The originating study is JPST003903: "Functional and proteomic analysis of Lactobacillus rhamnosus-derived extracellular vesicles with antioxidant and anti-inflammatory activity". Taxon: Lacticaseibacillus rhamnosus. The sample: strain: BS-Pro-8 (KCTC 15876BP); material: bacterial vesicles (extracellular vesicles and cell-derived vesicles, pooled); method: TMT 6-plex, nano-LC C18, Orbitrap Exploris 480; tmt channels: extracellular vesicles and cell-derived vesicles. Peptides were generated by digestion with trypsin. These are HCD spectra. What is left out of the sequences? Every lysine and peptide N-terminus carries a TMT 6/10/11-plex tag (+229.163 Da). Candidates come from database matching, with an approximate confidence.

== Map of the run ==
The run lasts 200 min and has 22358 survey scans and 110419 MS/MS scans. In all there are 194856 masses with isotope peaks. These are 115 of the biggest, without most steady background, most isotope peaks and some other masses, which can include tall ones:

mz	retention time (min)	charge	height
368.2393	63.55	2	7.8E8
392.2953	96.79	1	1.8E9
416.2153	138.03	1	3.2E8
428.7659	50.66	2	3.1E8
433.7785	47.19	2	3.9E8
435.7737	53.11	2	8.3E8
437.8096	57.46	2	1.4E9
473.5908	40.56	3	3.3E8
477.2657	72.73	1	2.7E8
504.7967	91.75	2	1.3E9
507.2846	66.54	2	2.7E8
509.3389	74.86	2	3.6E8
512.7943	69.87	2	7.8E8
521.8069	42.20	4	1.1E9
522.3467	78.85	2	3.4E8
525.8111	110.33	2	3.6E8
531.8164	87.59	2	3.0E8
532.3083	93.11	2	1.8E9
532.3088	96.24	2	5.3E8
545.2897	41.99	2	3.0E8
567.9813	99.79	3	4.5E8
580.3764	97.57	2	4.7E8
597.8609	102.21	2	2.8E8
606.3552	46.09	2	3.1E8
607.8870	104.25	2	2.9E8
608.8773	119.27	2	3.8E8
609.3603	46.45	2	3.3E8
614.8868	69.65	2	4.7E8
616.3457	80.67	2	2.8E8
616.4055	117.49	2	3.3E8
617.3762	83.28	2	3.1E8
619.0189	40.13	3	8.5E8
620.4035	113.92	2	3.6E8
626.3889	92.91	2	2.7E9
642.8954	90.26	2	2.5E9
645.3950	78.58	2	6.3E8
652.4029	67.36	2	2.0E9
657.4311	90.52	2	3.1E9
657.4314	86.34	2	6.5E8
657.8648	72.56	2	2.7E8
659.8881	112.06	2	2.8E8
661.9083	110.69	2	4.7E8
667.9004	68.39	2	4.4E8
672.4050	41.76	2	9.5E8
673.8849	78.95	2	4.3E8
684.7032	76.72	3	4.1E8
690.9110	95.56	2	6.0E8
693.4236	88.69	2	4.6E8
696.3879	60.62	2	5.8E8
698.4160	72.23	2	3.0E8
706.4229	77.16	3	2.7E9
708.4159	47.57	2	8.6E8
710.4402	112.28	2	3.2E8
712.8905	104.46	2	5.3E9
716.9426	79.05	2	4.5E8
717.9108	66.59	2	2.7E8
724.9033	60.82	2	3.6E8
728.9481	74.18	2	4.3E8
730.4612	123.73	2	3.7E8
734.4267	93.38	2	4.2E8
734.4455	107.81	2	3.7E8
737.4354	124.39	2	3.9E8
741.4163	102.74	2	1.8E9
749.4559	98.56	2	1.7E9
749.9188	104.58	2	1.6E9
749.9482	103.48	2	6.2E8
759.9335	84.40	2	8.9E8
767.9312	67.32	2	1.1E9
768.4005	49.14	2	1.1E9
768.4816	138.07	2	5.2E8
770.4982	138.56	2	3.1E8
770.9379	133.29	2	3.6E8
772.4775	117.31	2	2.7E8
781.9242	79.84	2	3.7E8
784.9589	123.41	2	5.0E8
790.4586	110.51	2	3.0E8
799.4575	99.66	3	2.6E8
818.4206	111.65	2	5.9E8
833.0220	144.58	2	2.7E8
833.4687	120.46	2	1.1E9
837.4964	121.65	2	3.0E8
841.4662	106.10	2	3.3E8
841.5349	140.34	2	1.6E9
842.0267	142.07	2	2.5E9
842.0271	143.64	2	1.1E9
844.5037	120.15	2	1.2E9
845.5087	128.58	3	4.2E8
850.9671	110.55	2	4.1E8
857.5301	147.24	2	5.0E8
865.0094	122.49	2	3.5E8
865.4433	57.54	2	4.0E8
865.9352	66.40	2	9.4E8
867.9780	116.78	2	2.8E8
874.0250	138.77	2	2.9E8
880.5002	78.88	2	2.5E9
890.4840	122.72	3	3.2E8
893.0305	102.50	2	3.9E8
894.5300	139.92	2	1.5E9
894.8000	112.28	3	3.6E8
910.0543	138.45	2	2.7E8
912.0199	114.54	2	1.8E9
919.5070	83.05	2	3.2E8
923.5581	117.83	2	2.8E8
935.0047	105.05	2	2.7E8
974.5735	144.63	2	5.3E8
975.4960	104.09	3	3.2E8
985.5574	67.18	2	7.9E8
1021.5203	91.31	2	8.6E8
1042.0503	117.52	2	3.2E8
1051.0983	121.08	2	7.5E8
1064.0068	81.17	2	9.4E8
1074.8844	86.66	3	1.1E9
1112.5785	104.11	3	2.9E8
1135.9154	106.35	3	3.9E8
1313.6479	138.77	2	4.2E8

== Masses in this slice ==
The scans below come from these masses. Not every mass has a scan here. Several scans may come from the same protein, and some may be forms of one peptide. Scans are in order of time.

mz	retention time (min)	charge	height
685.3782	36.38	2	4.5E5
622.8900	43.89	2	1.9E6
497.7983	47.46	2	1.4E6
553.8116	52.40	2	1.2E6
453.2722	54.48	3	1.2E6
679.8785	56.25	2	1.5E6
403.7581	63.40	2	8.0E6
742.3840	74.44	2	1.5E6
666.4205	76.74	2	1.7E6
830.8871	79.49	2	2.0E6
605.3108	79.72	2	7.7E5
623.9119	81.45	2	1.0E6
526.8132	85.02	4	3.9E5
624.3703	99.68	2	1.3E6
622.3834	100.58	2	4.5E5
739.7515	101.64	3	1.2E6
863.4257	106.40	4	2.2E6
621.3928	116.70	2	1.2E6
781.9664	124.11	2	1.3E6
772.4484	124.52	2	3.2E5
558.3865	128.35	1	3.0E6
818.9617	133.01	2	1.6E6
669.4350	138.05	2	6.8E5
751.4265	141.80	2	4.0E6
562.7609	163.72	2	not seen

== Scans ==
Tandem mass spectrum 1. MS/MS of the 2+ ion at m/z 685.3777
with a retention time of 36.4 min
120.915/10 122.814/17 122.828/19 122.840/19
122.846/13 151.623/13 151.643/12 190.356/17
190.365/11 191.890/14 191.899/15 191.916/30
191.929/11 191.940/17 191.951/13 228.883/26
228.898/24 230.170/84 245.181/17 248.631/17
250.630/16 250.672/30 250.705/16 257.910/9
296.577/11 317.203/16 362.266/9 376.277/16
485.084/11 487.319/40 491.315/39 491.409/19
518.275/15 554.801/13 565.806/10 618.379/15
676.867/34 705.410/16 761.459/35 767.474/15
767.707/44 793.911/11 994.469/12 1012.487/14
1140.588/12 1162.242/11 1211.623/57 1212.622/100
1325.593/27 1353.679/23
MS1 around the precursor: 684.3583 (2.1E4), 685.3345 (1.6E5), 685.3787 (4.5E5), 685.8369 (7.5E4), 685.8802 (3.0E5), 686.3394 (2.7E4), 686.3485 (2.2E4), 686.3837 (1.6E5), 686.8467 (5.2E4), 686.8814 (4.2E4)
Call: SSNFSGGQK
Estimated probability: 85%
Source protein: ABC transporter ATP-binding protein (HWN39_03400, A0A7Y7QEB4)
Peak annotations:
m/z 376.277: y1
m/z 618.379: y4
m/z 705.410: y5
m/z 317.203: b1
m/z 518.275: b3
m/z 676.867: prec-NH3^2+
m/z 230.170: cleaved tag

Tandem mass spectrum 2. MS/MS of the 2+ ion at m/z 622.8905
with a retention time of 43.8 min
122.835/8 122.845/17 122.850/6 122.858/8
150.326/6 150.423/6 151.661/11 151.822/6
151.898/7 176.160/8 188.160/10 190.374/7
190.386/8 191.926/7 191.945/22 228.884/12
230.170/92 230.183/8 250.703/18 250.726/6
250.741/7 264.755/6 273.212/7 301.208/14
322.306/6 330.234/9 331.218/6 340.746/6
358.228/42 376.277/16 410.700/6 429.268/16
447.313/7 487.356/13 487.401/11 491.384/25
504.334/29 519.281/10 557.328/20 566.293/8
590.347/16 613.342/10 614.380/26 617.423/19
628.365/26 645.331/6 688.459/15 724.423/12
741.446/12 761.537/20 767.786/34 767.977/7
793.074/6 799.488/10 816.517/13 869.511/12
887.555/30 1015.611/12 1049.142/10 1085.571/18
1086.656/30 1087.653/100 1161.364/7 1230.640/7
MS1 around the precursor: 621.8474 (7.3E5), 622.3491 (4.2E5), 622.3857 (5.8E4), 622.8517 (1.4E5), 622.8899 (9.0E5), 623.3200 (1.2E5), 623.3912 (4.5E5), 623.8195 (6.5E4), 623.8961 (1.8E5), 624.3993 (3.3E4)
Call: QAQALGAK
Estimated probability: 99%
Source protein: Flavodoxin family protein (H0N82_08860, A0A853J4B2)
Peak annotations:
m/z 376.277: y1
m/z 447.313: y2
m/z 504.334: y3
m/z 617.423: y4
m/z 688.459: y5
m/z 816.517: y6
m/z 887.555: y7
m/z 358.228: b1
m/z 429.268: b2
m/z 557.328: b3
m/z 628.365: b4
m/z 741.446: b5
m/z 869.511: b7
m/z 799.488: y6-NH3
m/z 724.423: b5-NH3
m/z 330.234: a1
m/z 614.380: prec-NH3^2+
m/z 230.170: cleaved tag

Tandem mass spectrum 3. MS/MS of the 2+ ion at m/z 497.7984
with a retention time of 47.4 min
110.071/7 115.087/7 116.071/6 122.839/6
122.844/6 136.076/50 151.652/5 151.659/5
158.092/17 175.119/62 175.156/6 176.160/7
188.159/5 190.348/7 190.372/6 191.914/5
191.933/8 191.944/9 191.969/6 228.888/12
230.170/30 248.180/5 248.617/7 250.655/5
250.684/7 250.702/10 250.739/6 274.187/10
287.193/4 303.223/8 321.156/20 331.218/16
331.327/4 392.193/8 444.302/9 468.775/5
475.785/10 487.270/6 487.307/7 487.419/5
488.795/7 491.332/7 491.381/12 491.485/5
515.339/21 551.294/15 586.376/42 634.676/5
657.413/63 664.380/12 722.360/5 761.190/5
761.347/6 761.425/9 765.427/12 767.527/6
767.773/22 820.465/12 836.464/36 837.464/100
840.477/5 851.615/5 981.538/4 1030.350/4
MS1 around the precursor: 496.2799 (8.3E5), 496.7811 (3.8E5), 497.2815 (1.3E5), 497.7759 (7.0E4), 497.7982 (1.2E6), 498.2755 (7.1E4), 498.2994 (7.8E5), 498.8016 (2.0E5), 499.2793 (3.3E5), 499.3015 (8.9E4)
Call: TIAAAYR
Estimated probability: 85%
Source protein: Citrate lyase acyl carrier protein (citD, A0A0E3D2D3)
Peak annotations:
m/z 175.119: y1
m/z 551.294: y5
m/z 664.380: y6
m/z 331.218: b1
m/z 444.302: b2
m/z 515.339: b3
m/z 586.376: b4
m/z 657.413: b5
m/z 158.092: y1-NH3
m/z 321.156: y2-NH3
m/z 392.193: y3-NH3
m/z 303.223: a1
m/z 488.795: prec-H2O^2+
m/z 136.076: immonium Y
m/z 230.170: cleaved tag

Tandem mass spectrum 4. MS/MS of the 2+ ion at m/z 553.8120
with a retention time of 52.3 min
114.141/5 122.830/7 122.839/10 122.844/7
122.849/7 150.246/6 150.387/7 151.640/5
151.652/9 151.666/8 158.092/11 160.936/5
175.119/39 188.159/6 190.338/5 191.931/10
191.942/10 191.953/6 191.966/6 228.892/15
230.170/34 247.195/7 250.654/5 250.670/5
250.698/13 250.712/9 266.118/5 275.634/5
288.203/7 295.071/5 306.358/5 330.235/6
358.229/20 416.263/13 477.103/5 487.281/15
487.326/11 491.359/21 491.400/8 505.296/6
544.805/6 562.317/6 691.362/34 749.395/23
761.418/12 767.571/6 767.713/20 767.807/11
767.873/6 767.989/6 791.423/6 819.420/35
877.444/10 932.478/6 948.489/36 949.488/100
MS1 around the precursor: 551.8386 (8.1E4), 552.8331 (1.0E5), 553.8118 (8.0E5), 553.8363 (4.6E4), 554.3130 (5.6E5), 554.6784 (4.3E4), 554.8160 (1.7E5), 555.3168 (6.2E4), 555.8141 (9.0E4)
Call: QFGEQIR
Estimated probability: 85%
Source protein: Citrate lyase acyl carrier protein (citD, A0A0E3D2D3)
Peak annotations:
m/z 175.119: y1
m/z 288.203: y2
m/z 416.263: y3
m/z 749.395: y6
m/z 358.229: b1
m/z 505.296: b2
m/z 562.317: b3
m/z 691.362: b4
m/z 819.420: b5
m/z 158.092: y1-NH3
m/z 330.235: a1
m/z 791.423: a5
m/z 544.805: prec-H2O^2+
m/z 230.170: cleaved tag

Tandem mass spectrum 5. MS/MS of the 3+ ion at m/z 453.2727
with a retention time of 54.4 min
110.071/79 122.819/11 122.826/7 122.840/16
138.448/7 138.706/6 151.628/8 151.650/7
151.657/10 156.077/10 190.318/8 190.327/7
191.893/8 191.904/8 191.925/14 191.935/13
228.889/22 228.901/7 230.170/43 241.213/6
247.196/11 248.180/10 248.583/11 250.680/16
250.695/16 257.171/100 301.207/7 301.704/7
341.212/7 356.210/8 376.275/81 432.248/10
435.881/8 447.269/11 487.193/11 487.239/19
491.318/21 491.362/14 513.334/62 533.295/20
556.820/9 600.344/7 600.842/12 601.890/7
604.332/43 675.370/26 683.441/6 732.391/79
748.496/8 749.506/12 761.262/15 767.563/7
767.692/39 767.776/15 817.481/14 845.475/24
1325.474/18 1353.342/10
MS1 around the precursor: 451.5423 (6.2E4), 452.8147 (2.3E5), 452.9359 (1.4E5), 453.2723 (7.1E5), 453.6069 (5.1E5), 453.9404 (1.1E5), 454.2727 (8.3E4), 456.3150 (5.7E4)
Call: AMTAAGLHK
Estimated probability: 99%
Source protein: Flavodoxin family protein (H0N82_08860, A0A853J4B2)
Peak annotations:
m/z 376.275: y1
m/z 513.334: y2
m/z 257.171: y2^2+
m/z 683.441: y4
m/z 301.207: b1
m/z 432.248: b2
m/z 533.295: b3
m/z 604.332: b4
m/z 675.370: b5
m/z 732.391: b6
m/z 845.475: b7
m/z 817.481: a7
m/z 447.269: prec-H2O^3+
m/z 110.071: immonium H
m/z 230.170: cleaved tag

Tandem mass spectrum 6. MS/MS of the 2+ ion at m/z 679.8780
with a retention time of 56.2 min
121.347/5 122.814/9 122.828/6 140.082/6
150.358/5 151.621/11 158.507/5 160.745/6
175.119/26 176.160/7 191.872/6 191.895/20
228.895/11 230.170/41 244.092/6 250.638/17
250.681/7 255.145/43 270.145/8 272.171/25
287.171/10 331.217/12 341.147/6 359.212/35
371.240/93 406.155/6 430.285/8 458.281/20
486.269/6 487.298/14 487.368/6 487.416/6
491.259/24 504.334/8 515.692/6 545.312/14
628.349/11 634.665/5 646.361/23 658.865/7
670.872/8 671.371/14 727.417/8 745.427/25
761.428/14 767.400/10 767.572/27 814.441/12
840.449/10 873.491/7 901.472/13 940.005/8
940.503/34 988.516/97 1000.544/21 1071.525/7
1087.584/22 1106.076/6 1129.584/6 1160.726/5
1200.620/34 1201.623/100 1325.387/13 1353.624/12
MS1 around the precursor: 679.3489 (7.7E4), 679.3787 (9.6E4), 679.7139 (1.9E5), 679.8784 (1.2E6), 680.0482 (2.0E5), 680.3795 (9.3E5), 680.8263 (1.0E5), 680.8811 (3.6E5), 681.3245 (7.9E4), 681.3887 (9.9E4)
Call: EVSTVQDVPR
Estimated probability: 99%
Source protein: Ribosomal RNA small subunit methyltransferase H (rsmH, A0A508Z8D1)
Peak annotations:
m/z 175.119: y1
m/z 272.171: y2
m/z 371.240: y3
m/z 486.269: y4
m/z 814.441: y7
m/z 901.472: y8
m/z 1000.544: y9
m/z 359.212: b1
m/z 458.281: b2
m/z 545.312: b3
m/z 646.361: b4
m/z 745.427: b5
m/z 873.491: b6
m/z 988.516: b7
m/z 1087.584: b8
m/z 255.145: y2-NH3
m/z 628.349: b4-H2O
m/z 727.417: b5-H2O
m/z 331.217: a1
m/z 430.285: a2
m/z 670.872: prec-H2O^2+
m/z 671.371: prec-NH3^2+
m/z 244.092: int(QD)
m/z 230.170: cleaved tag

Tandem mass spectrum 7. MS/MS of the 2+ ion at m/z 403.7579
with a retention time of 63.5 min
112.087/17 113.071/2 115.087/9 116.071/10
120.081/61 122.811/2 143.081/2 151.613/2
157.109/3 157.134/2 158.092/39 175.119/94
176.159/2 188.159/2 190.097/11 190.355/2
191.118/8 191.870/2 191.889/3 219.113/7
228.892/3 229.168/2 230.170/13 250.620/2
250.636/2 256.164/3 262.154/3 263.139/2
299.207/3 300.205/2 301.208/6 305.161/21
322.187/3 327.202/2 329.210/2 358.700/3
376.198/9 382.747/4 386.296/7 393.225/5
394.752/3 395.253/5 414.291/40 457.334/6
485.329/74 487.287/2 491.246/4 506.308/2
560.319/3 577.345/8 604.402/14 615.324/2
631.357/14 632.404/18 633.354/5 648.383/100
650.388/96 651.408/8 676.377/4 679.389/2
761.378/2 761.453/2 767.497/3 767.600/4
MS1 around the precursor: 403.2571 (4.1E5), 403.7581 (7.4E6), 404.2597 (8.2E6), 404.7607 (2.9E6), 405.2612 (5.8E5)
Call: no peptide assigned

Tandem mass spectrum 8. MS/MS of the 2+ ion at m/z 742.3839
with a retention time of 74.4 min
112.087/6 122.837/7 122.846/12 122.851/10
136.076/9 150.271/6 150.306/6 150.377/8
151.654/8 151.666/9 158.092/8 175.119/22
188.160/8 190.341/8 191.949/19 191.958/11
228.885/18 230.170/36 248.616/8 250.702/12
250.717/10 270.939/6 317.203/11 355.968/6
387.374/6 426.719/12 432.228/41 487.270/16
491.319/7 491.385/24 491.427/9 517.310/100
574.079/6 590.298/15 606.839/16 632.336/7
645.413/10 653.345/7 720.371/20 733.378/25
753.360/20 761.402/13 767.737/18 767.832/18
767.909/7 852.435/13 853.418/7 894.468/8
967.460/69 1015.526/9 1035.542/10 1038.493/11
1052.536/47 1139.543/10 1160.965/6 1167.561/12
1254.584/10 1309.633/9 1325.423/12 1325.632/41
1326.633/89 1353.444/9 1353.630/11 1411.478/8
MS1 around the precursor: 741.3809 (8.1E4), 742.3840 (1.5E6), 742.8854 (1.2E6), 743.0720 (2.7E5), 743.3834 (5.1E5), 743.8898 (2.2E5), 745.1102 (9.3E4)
Call: SDGTYVDATLGR
Estimated probability: 99%
Source protein: Ribosomal RNA small subunit methyltransferase H (rsmH, A0A508Z8D1)
Peak annotations:
m/z 175.119: y1
m/z 517.310: y5
m/z 632.336: y6
m/z 894.468: y8
m/z 1052.536: y10
m/z 1167.561: y11
m/z 317.203: b1
m/z 432.228: b2
m/z 590.298: b4
m/z 753.360: b5
m/z 852.435: b6
m/z 967.460: b7
m/z 1038.493: b8
m/z 1139.543: b9
m/z 158.092: y1-NH3
m/z 733.378: prec-H2O^2+
m/z 112.087: immonium R-NH3
m/z 136.076: immonium Y
m/z 230.170: cleaved tag

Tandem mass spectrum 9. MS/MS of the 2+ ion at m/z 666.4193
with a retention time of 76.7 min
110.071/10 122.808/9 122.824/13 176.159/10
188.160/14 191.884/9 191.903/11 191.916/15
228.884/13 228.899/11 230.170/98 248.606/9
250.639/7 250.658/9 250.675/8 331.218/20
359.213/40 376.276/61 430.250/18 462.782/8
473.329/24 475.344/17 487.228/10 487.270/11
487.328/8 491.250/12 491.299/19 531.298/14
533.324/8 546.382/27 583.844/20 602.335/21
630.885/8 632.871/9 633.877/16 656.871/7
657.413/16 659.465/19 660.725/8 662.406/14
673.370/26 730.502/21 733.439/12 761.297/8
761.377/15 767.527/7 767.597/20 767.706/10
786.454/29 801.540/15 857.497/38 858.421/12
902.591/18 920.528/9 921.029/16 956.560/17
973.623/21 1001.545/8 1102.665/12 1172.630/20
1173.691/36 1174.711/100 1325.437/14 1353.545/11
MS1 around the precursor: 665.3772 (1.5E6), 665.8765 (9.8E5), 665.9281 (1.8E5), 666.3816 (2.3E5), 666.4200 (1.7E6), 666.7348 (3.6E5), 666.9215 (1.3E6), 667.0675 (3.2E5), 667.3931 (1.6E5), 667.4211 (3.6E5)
Call: EATAALAVK
Estimated probability: 99%
Source protein: Ribosomal RNA small subunit methyltransferase H (rsmH, A0A508Z8D1)
Peak annotations:
m/z 376.276: y1
m/z 475.344: y2
m/z 546.382: y3
m/z 659.465: y4
m/z 730.502: y5
m/z 801.540: y6
m/z 902.591: y7
m/z 973.623: y8
m/z 359.213: b1
m/z 430.250: b2
m/z 531.298: b3
m/z 602.335: b4
m/z 673.370: b5
m/z 786.454: b6
m/z 857.497: b7
m/z 956.560: b8
m/z 331.218: a1
m/z 657.413: prec-H2O^2+
m/z 230.170: cleaved tag

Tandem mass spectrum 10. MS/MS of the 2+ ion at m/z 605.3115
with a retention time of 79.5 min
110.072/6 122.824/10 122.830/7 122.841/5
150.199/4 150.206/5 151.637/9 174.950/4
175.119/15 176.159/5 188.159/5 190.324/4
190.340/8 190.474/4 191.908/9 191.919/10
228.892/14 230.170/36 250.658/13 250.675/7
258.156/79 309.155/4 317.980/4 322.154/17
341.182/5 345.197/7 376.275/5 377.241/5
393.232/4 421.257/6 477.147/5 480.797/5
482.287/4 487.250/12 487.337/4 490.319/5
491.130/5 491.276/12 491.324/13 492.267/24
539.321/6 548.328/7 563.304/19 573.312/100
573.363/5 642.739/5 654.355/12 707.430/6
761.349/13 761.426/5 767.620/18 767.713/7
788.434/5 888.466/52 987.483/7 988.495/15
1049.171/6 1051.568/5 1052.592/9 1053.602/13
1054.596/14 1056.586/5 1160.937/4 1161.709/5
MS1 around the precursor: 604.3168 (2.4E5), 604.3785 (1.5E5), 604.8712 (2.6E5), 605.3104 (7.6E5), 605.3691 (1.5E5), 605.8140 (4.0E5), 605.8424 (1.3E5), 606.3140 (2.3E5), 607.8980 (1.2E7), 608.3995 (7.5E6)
Call: FDAPLDM(ox)R
Estimated probability: 95%
Source protein: Ribosomal RNA small subunit methyltransferase H (rsmH, A0A508Z8D1)
Peak annotations:
m/z 175.119: y1
m/z 322.154: y2
m/z 377.241: b1
m/z 492.267: b2
m/z 563.304: b3
m/z 888.466: b6
m/z 258.156: y2-CH4SO
m/z 654.355: y6-CH4SO
m/z 573.312: prec-CH4SO^2+
m/z 230.170: cleaved tag

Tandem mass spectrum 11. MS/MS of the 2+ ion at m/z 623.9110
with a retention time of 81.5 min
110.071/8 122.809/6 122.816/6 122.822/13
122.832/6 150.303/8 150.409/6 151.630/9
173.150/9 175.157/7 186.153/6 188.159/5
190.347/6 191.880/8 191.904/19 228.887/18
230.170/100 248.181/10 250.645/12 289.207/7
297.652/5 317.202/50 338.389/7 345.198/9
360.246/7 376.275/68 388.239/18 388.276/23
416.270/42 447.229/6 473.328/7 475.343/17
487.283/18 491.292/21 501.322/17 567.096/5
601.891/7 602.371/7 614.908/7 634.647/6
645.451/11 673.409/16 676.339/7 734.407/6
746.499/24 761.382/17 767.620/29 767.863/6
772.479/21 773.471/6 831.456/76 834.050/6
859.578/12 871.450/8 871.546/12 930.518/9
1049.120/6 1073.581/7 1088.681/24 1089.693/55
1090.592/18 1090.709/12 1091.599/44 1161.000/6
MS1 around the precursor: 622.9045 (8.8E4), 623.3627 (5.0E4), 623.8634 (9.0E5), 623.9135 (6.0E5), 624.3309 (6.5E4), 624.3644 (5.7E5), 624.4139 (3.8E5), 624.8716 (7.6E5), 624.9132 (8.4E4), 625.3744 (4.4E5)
Call: SAITAVVK
Estimated probability: 99%
Source protein: YhfC family intramembrane metalloprotease (E6L36_03135, A0AB74IA48)
Peak annotations:
m/z 376.275: y1
m/z 475.343: y2
m/z 645.451: y4
m/z 746.499: y5
m/z 859.578: y6
m/z 317.202: b1
m/z 388.239: b2
m/z 501.322: b3
m/z 602.371: b4
m/z 673.409: b5
m/z 772.479: b6
m/z 871.546: b7
m/z 289.207: a1
m/z 360.246: a2
m/z 473.328: a3
m/z 614.908: prec-H2O^2+
m/z 230.170: cleaved tag

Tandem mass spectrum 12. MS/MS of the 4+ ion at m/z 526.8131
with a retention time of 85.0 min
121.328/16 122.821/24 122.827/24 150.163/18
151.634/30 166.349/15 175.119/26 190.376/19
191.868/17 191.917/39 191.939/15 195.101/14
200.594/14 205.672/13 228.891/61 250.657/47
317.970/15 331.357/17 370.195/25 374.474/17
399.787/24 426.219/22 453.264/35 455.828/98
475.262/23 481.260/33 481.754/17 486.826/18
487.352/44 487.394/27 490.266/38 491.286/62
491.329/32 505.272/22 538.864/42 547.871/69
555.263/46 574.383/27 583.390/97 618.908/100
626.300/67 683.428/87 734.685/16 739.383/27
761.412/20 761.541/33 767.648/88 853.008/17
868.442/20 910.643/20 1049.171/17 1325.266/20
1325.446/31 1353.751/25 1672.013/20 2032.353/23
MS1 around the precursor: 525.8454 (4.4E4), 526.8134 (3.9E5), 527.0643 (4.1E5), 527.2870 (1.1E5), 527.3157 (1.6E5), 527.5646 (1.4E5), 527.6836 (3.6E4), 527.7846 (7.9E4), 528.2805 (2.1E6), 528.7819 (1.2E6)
Call: KPILPSAAELAENHR
Estimated probability: 99%
Source protein: Ribosomal RNA small subunit methyltransferase H (rsmH, A0A508Z8D1)
Peak annotations:
m/z 175.119: y1
m/z 426.219: y3
m/z 555.263: y4
m/z 626.300: y5
m/z 739.383: y6
m/z 370.195: y6^2+
m/z 910.643: b4
m/z 455.828: b4^2+
m/z 547.871: b6^2+
m/z 583.390: b7^2+
m/z 618.908: b8^2+
m/z 683.428: b9^2+
m/z 538.864: b6-H2O^2+
m/z 574.383: b7-H2O^2+

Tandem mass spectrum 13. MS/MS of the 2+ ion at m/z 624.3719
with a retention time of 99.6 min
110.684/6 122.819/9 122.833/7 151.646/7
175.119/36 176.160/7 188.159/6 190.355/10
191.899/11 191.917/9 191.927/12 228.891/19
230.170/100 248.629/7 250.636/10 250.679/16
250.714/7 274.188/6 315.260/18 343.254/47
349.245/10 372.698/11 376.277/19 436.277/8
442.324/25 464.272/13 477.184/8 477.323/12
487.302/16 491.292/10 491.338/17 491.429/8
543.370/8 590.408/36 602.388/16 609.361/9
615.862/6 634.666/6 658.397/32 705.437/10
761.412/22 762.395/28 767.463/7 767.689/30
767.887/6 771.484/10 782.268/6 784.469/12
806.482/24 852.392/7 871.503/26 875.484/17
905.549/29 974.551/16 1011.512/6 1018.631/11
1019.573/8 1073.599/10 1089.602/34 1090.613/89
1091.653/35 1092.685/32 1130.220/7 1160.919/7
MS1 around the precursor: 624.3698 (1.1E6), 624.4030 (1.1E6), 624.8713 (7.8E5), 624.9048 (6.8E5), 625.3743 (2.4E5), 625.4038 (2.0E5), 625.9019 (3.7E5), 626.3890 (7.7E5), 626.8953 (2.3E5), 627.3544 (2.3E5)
Call: FSPSNLVVR
Estimated probability: 99%
Source protein: ABC transporter ATP-binding protein (HWN39_03400, A0A7Y7QEB4)
Peak annotations:
m/z 175.119: y1
m/z 274.188: y2
m/z 784.469: y7
m/z 871.503: y8
m/z 464.272: b2
m/z 762.395: b5
m/z 875.484: b6
m/z 974.551: b7
m/z 349.245: a1
m/z 436.277: a2
m/z 615.862: prec-NH3^2+
m/z 230.170: cleaved tag

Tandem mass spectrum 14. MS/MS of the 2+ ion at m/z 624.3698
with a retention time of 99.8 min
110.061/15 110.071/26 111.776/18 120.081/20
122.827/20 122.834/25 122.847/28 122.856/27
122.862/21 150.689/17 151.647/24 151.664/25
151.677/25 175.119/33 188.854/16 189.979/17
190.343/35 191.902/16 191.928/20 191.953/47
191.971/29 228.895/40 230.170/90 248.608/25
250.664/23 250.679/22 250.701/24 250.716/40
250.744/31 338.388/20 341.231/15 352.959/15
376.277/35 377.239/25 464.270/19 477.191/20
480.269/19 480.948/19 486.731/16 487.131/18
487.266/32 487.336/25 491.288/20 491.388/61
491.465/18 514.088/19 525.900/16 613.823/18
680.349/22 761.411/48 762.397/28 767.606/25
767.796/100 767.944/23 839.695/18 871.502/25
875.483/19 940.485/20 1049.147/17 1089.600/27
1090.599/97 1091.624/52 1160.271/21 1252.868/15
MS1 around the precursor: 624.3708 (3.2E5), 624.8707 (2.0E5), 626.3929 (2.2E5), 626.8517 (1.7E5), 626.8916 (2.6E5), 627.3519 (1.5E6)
The same precursor as scan 13 and at about the same time. The peaks in common include that scan's b2, b5, b6, y1 and y8.
Call: FSPSNLVVR
Estimated probability: 90%
Source protein: ABC transporter ATP-binding protein (HWN39_03400, A0A7Y7QEB4)
Peak annotations:
m/z 175.119: y1
m/z 871.502: y8
m/z 377.239: b1
m/z 464.270: b2
m/z 762.397: b5
m/z 875.483: b6
m/z 120.081: immonium F
m/z 230.170: cleaved tag

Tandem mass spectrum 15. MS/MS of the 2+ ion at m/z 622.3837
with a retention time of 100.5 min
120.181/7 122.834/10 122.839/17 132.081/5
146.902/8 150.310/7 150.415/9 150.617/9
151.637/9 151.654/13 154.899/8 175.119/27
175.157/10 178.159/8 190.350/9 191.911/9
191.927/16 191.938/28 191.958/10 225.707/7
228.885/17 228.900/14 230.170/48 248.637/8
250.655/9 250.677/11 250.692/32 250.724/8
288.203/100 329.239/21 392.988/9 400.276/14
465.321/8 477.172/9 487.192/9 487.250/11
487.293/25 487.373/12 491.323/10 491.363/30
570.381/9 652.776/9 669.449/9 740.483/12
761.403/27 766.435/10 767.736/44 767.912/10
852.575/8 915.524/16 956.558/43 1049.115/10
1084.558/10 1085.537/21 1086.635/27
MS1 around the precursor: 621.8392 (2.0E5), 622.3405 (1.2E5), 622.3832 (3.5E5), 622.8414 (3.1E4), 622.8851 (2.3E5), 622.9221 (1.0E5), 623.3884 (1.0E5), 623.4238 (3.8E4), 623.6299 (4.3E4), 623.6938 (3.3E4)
Call: VALGVATDLR
Estimated probability: 99%
Source protein: ABC transporter ATP-binding protein (HWN39_03400, A0A7Y7QEB4)
Peak annotations:
m/z 175.119: y1
m/z 288.203: y2
m/z 915.524: y9
m/z 329.239: b1
m/z 400.276: b2
m/z 570.381: b4
m/z 669.449: b5
m/z 740.483: b6
m/z 956.558: b8
m/z 487.250: y4-NH3
m/z 230.170: cleaved tag

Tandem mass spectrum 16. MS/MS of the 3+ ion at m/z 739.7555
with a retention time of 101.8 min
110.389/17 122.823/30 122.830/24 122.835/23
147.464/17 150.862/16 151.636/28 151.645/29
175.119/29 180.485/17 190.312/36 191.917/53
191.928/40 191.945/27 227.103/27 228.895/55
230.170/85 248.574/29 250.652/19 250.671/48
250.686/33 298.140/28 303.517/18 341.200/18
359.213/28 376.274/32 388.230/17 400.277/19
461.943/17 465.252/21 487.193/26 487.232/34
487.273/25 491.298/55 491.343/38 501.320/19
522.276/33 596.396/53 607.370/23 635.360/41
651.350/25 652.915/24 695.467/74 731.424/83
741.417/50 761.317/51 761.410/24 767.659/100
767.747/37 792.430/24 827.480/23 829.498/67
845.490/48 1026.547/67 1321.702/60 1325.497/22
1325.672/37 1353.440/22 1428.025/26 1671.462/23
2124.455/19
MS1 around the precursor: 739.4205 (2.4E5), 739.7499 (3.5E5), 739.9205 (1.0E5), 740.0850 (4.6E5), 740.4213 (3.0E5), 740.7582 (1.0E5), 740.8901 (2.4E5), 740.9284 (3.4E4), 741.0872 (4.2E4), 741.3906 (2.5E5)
Call: GLPVVPEAAQPHYQLVNR
Estimated probability: 90%
Source protein: Ribosomal RNA small subunit methyltransferase H (rsmH, A0A508Z8D1)
Peak annotations:
m/z 175.119: y1
m/z 388.230: y3
m/z 501.320: y4
m/z 792.430: y6
m/z 465.252: y7^2+
m/z 1026.547: y8
m/z 400.277: b2
m/z 596.396: b4
m/z 695.467: b5
m/z 230.170: cleaved tag

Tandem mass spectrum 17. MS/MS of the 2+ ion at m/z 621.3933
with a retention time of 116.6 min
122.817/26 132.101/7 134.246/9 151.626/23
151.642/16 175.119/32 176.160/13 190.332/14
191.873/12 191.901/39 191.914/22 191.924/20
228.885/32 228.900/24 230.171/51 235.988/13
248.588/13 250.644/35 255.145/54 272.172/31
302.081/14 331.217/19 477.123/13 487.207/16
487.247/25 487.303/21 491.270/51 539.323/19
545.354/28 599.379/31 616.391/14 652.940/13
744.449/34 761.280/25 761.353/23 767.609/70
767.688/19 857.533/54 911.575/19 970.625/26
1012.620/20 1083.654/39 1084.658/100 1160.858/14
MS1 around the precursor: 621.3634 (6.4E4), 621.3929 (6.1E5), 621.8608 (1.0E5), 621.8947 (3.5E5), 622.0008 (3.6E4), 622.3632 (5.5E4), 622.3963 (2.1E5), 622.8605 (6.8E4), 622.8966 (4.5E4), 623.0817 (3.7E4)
Call: TTLAQLIPR
Estimated probability: 99%
Source protein: ABC transporter ATP-binding protein (HWN39_03400, A0A7Y7QEB4)
Peak annotations:
m/z 175.119: y1
m/z 272.172: y2
m/z 911.575: y8
m/z 331.217: b1
m/z 545.354: b3
m/z 616.391: b4
m/z 744.449: b5
m/z 857.533: b6
m/z 970.625: b7
m/z 255.145: y2-NH3
m/z 230.171: cleaved tag

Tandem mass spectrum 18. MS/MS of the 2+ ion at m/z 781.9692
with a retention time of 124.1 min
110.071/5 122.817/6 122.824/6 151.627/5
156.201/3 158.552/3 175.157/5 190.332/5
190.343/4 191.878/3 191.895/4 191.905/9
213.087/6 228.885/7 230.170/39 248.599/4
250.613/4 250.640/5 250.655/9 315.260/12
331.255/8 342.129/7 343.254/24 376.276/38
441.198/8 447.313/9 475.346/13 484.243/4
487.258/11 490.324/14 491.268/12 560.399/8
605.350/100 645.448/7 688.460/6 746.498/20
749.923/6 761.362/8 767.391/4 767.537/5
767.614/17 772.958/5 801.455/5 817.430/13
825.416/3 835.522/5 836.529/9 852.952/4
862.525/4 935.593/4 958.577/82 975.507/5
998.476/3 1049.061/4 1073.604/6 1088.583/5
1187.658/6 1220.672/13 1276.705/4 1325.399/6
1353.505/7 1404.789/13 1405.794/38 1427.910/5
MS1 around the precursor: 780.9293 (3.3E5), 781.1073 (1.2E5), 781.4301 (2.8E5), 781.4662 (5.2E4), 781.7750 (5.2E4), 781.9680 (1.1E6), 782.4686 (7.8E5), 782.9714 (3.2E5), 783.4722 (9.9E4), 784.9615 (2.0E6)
Call: LFDPDTGIVK
Estimated probability: 99%
Source protein: ABC transporter ATP-binding protein (HWN39_03400, A0A7Y7QEB4)
Peak annotations:
m/z 376.276: y1
m/z 475.346: y2
m/z 645.448: y4
m/z 746.498: y5
m/z 958.577: y7
m/z 1073.604: y8
m/z 1220.672: y9
m/z 343.254: b1
m/z 490.324: b2
m/z 605.350: b3
m/z 817.430: b5
m/z 975.507: b7
m/z 1088.583: b8
m/z 1187.658: b9
m/z 315.260: a1
m/z 772.958: prec-H2O^2+
m/z 213.087: int(DP)
m/z 484.243: int(PDTGI)
m/z 230.170: cleaved tag

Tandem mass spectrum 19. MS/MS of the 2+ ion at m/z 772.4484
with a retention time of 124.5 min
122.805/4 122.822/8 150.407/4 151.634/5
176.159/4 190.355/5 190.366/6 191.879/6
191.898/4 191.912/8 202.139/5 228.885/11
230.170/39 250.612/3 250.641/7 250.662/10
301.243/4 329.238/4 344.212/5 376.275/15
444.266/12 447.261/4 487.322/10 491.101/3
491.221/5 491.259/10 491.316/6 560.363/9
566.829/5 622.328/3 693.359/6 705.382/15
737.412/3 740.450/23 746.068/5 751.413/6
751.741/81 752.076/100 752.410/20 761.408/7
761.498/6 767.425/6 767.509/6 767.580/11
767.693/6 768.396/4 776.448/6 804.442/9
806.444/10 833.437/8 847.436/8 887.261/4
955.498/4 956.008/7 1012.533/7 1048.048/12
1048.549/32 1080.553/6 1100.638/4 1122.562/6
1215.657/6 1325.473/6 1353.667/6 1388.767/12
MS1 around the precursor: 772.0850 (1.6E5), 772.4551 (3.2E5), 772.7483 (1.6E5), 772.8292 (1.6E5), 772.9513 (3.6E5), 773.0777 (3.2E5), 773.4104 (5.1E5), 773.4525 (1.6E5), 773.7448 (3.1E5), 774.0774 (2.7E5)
Call: not identified

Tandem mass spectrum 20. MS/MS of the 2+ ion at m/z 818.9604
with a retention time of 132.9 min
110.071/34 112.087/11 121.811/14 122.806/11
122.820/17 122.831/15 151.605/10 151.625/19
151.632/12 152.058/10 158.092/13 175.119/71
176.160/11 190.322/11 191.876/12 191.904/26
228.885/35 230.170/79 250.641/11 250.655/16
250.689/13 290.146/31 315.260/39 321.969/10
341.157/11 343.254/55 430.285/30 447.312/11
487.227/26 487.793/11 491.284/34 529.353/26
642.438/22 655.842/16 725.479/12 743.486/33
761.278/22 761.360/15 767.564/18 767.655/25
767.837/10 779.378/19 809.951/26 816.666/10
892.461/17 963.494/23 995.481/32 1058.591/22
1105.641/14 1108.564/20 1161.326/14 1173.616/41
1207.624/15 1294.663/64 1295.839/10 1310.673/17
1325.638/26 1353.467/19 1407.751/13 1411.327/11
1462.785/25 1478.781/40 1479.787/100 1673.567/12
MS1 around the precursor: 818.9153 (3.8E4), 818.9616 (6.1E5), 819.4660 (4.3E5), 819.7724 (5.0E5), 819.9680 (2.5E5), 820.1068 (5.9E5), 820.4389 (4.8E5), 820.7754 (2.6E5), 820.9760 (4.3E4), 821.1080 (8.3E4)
Call: ISVITFQSLEDR
Estimated probability: 99%
Source protein: Ribosomal RNA small subunit methyltransferase H (rsmH, A0A508Z8D1)
Peak annotations:
m/z 175.119: y1
m/z 290.146: y2
m/z 995.481: y8
m/z 1108.564: y9
m/z 1207.624: y10
m/z 1294.663: y11
m/z 343.254: b1
m/z 430.285: b2
m/z 529.353: b3
m/z 642.438: b4
m/z 743.486: b5
m/z 1105.641: b8
m/z 158.092: y1-NH3
m/z 725.479: b5-H2O
m/z 315.260: a1
m/z 809.951: prec-H2O^2+
m/z 112.087: immonium R-NH3
m/z 230.170: cleaved tag
Probable co-eluting peptide: FSDEAIALAHNGNLTNAISLR [z=3] - b5 779.378, b6 892.461, b7 963.494, y10 1058.591

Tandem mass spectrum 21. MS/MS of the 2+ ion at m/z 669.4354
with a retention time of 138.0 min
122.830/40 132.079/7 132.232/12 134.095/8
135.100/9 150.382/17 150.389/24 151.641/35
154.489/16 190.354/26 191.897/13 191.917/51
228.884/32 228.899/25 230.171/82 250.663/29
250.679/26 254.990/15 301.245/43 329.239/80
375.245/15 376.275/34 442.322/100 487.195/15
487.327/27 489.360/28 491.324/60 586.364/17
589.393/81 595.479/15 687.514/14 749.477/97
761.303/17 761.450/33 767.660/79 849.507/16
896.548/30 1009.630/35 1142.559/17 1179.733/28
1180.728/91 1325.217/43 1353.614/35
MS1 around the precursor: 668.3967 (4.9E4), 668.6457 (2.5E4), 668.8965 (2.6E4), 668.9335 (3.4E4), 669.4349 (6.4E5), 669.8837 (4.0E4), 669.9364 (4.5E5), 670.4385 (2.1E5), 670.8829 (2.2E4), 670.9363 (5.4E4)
Call: VLFPYIK
Estimated probability: 95%
Source protein: ABC transporter ATP-binding protein (HWN39_03400, A0A7Y7QEB4)
Peak annotations:
m/z 376.275: y1
m/z 489.360: y2
m/z 749.477: y4
m/z 375.245: y4^2+
m/z 896.548: y5
m/z 1009.630: y6
m/z 329.239: b1
m/z 442.322: b2
m/z 589.393: b3
m/z 849.507: b5
m/z 301.245: a1
m/z 230.171: cleaved tag

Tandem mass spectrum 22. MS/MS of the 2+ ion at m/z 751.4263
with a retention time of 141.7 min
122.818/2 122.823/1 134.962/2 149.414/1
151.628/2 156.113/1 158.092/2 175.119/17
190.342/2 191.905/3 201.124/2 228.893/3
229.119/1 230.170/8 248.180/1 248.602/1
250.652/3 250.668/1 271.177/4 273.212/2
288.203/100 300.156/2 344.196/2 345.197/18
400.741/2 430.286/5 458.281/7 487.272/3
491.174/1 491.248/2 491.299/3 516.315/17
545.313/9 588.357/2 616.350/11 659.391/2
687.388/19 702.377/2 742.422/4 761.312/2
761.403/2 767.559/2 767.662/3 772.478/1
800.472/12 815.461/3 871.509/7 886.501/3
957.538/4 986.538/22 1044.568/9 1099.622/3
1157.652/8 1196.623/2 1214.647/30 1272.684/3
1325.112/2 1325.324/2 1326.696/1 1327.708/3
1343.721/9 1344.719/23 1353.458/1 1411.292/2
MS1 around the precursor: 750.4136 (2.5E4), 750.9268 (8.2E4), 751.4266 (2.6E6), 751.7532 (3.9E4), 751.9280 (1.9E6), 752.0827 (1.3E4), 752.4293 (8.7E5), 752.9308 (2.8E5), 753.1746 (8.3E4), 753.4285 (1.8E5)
Call: DLSAALADLDIR
Estimated probability: 99%
Source protein: Ribosomal RNA small subunit methyltransferase H (rsmH, A0A508Z8D1)
Peak annotations:
m/z 175.119: y1
m/z 288.203: y2
m/z 516.315: y4
m/z 702.377: y6
m/z 815.461: y7
m/z 886.501: y8
m/z 957.538: y9
m/z 1044.568: y10
m/z 1157.652: y11
m/z 345.197: b1
m/z 458.281: b2
m/z 545.313: b3
m/z 616.350: b4
m/z 687.388: b5
m/z 800.472: b6
m/z 871.509: b7
m/z 986.538: b8
m/z 1099.622: b9
m/z 1214.647: b10
m/z 158.092: y1-NH3
m/z 271.177: y2-NH3
m/z 430.286: a2
m/z 588.357: a4
m/z 659.391: a5
m/z 772.478: a6
m/z 742.422: prec-H2O^2+
m/z 201.124: int(LS)
m/z 229.119: int(DL)
m/z 300.156: int(LAD)
m/z 230.170: cleaved tag

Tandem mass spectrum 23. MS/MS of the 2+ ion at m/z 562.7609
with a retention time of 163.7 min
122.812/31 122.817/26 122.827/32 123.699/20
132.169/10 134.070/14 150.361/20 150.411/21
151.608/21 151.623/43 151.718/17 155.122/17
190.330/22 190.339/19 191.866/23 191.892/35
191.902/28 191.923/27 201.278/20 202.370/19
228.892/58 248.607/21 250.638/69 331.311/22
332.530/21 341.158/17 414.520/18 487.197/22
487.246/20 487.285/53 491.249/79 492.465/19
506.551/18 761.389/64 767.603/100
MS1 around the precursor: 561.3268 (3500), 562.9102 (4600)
Call: unidentified

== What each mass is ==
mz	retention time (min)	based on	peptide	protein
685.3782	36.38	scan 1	SSNFSGGQK	ABC transporter ATP-binding protein (A0A7Y7QEB4)
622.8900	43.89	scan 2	QAQALGAK	Flavodoxin family protein (A0A853J4B2)
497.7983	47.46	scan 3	TIAAAYR	citD
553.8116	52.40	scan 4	QFGEQIR	citD
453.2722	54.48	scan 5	AMTAAGLHK	Flavodoxin family protein (A0A853J4B2)
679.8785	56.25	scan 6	EVSTVQDVPR	rsmH
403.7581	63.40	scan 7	unlabelled	-
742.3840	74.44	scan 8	SDGTYVDATLGR	rsmH
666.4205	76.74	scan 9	EATAALAVK	rsmH
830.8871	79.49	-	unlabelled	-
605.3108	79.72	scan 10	FDAPLDM(ox)R	rsmH
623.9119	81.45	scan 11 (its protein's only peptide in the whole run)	SAITAVVK	YhfC family intramembrane metalloprotease (A0AB74IA48) (rests on one peptide)
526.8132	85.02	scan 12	KPILPSAAELAENHR	rsmH
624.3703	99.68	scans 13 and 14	FSPSNLVVR	ABC transporter ATP-binding protein (A0A7Y7QEB4)
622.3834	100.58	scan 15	VALGVATDLR	ABC transporter ATP-binding protein (A0A7Y7QEB4)
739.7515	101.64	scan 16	GLPVVPEAAQPHYQLVNR	rsmH
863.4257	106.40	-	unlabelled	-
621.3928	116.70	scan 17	TTLAQLIPR	ABC transporter ATP-binding protein (A0A7Y7QEB4)
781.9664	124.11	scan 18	LFDPDTGIVK	ABC transporter ATP-binding protein (A0A7Y7QEB4)
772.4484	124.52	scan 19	unlabelled	-
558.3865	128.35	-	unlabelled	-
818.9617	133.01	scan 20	ISVITFQSLEDR	rsmH
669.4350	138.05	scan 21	VLFPYIK	ABC transporter ATP-binding protein (A0A7Y7QEB4)
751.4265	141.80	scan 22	DLSAALADLDIR	rsmH
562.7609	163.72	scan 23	unlabelled	-

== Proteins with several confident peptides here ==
- Scans 1, 13, 14, 15, 17, 18 and 21: 6 peptides of ABC transporter ATP-binding protein (HWN39_03400, A0A7Y7QEB4). These scans cover residues 3-9, 79-88, 106-114, 370-388 and 464-472 of its 572 residues.
- Scans 2 and 5: 2 peptides of Flavodoxin family protein (H0N82_08860, A0A853J4B2). These scans cover residues 142-150 and 172-179 of its 252 residues.
- Scans 3 and 4: 2 peptides of Citrate lyase acyl carrier protein (citD, A0A0E3D2D3). These scans cover residues 39-45 and 78-84 of its 101 residues.
- Scans 6, 8, 9, 10, 12, 16, 20 and 22: 8 peptides of Ribosomal RNA small subunit methyltransferase H (rsmH, A0A508Z8D1). These scans cover residues 13-33, 82-93, 120-127, 238-249 and 257-299 of its 313 residues.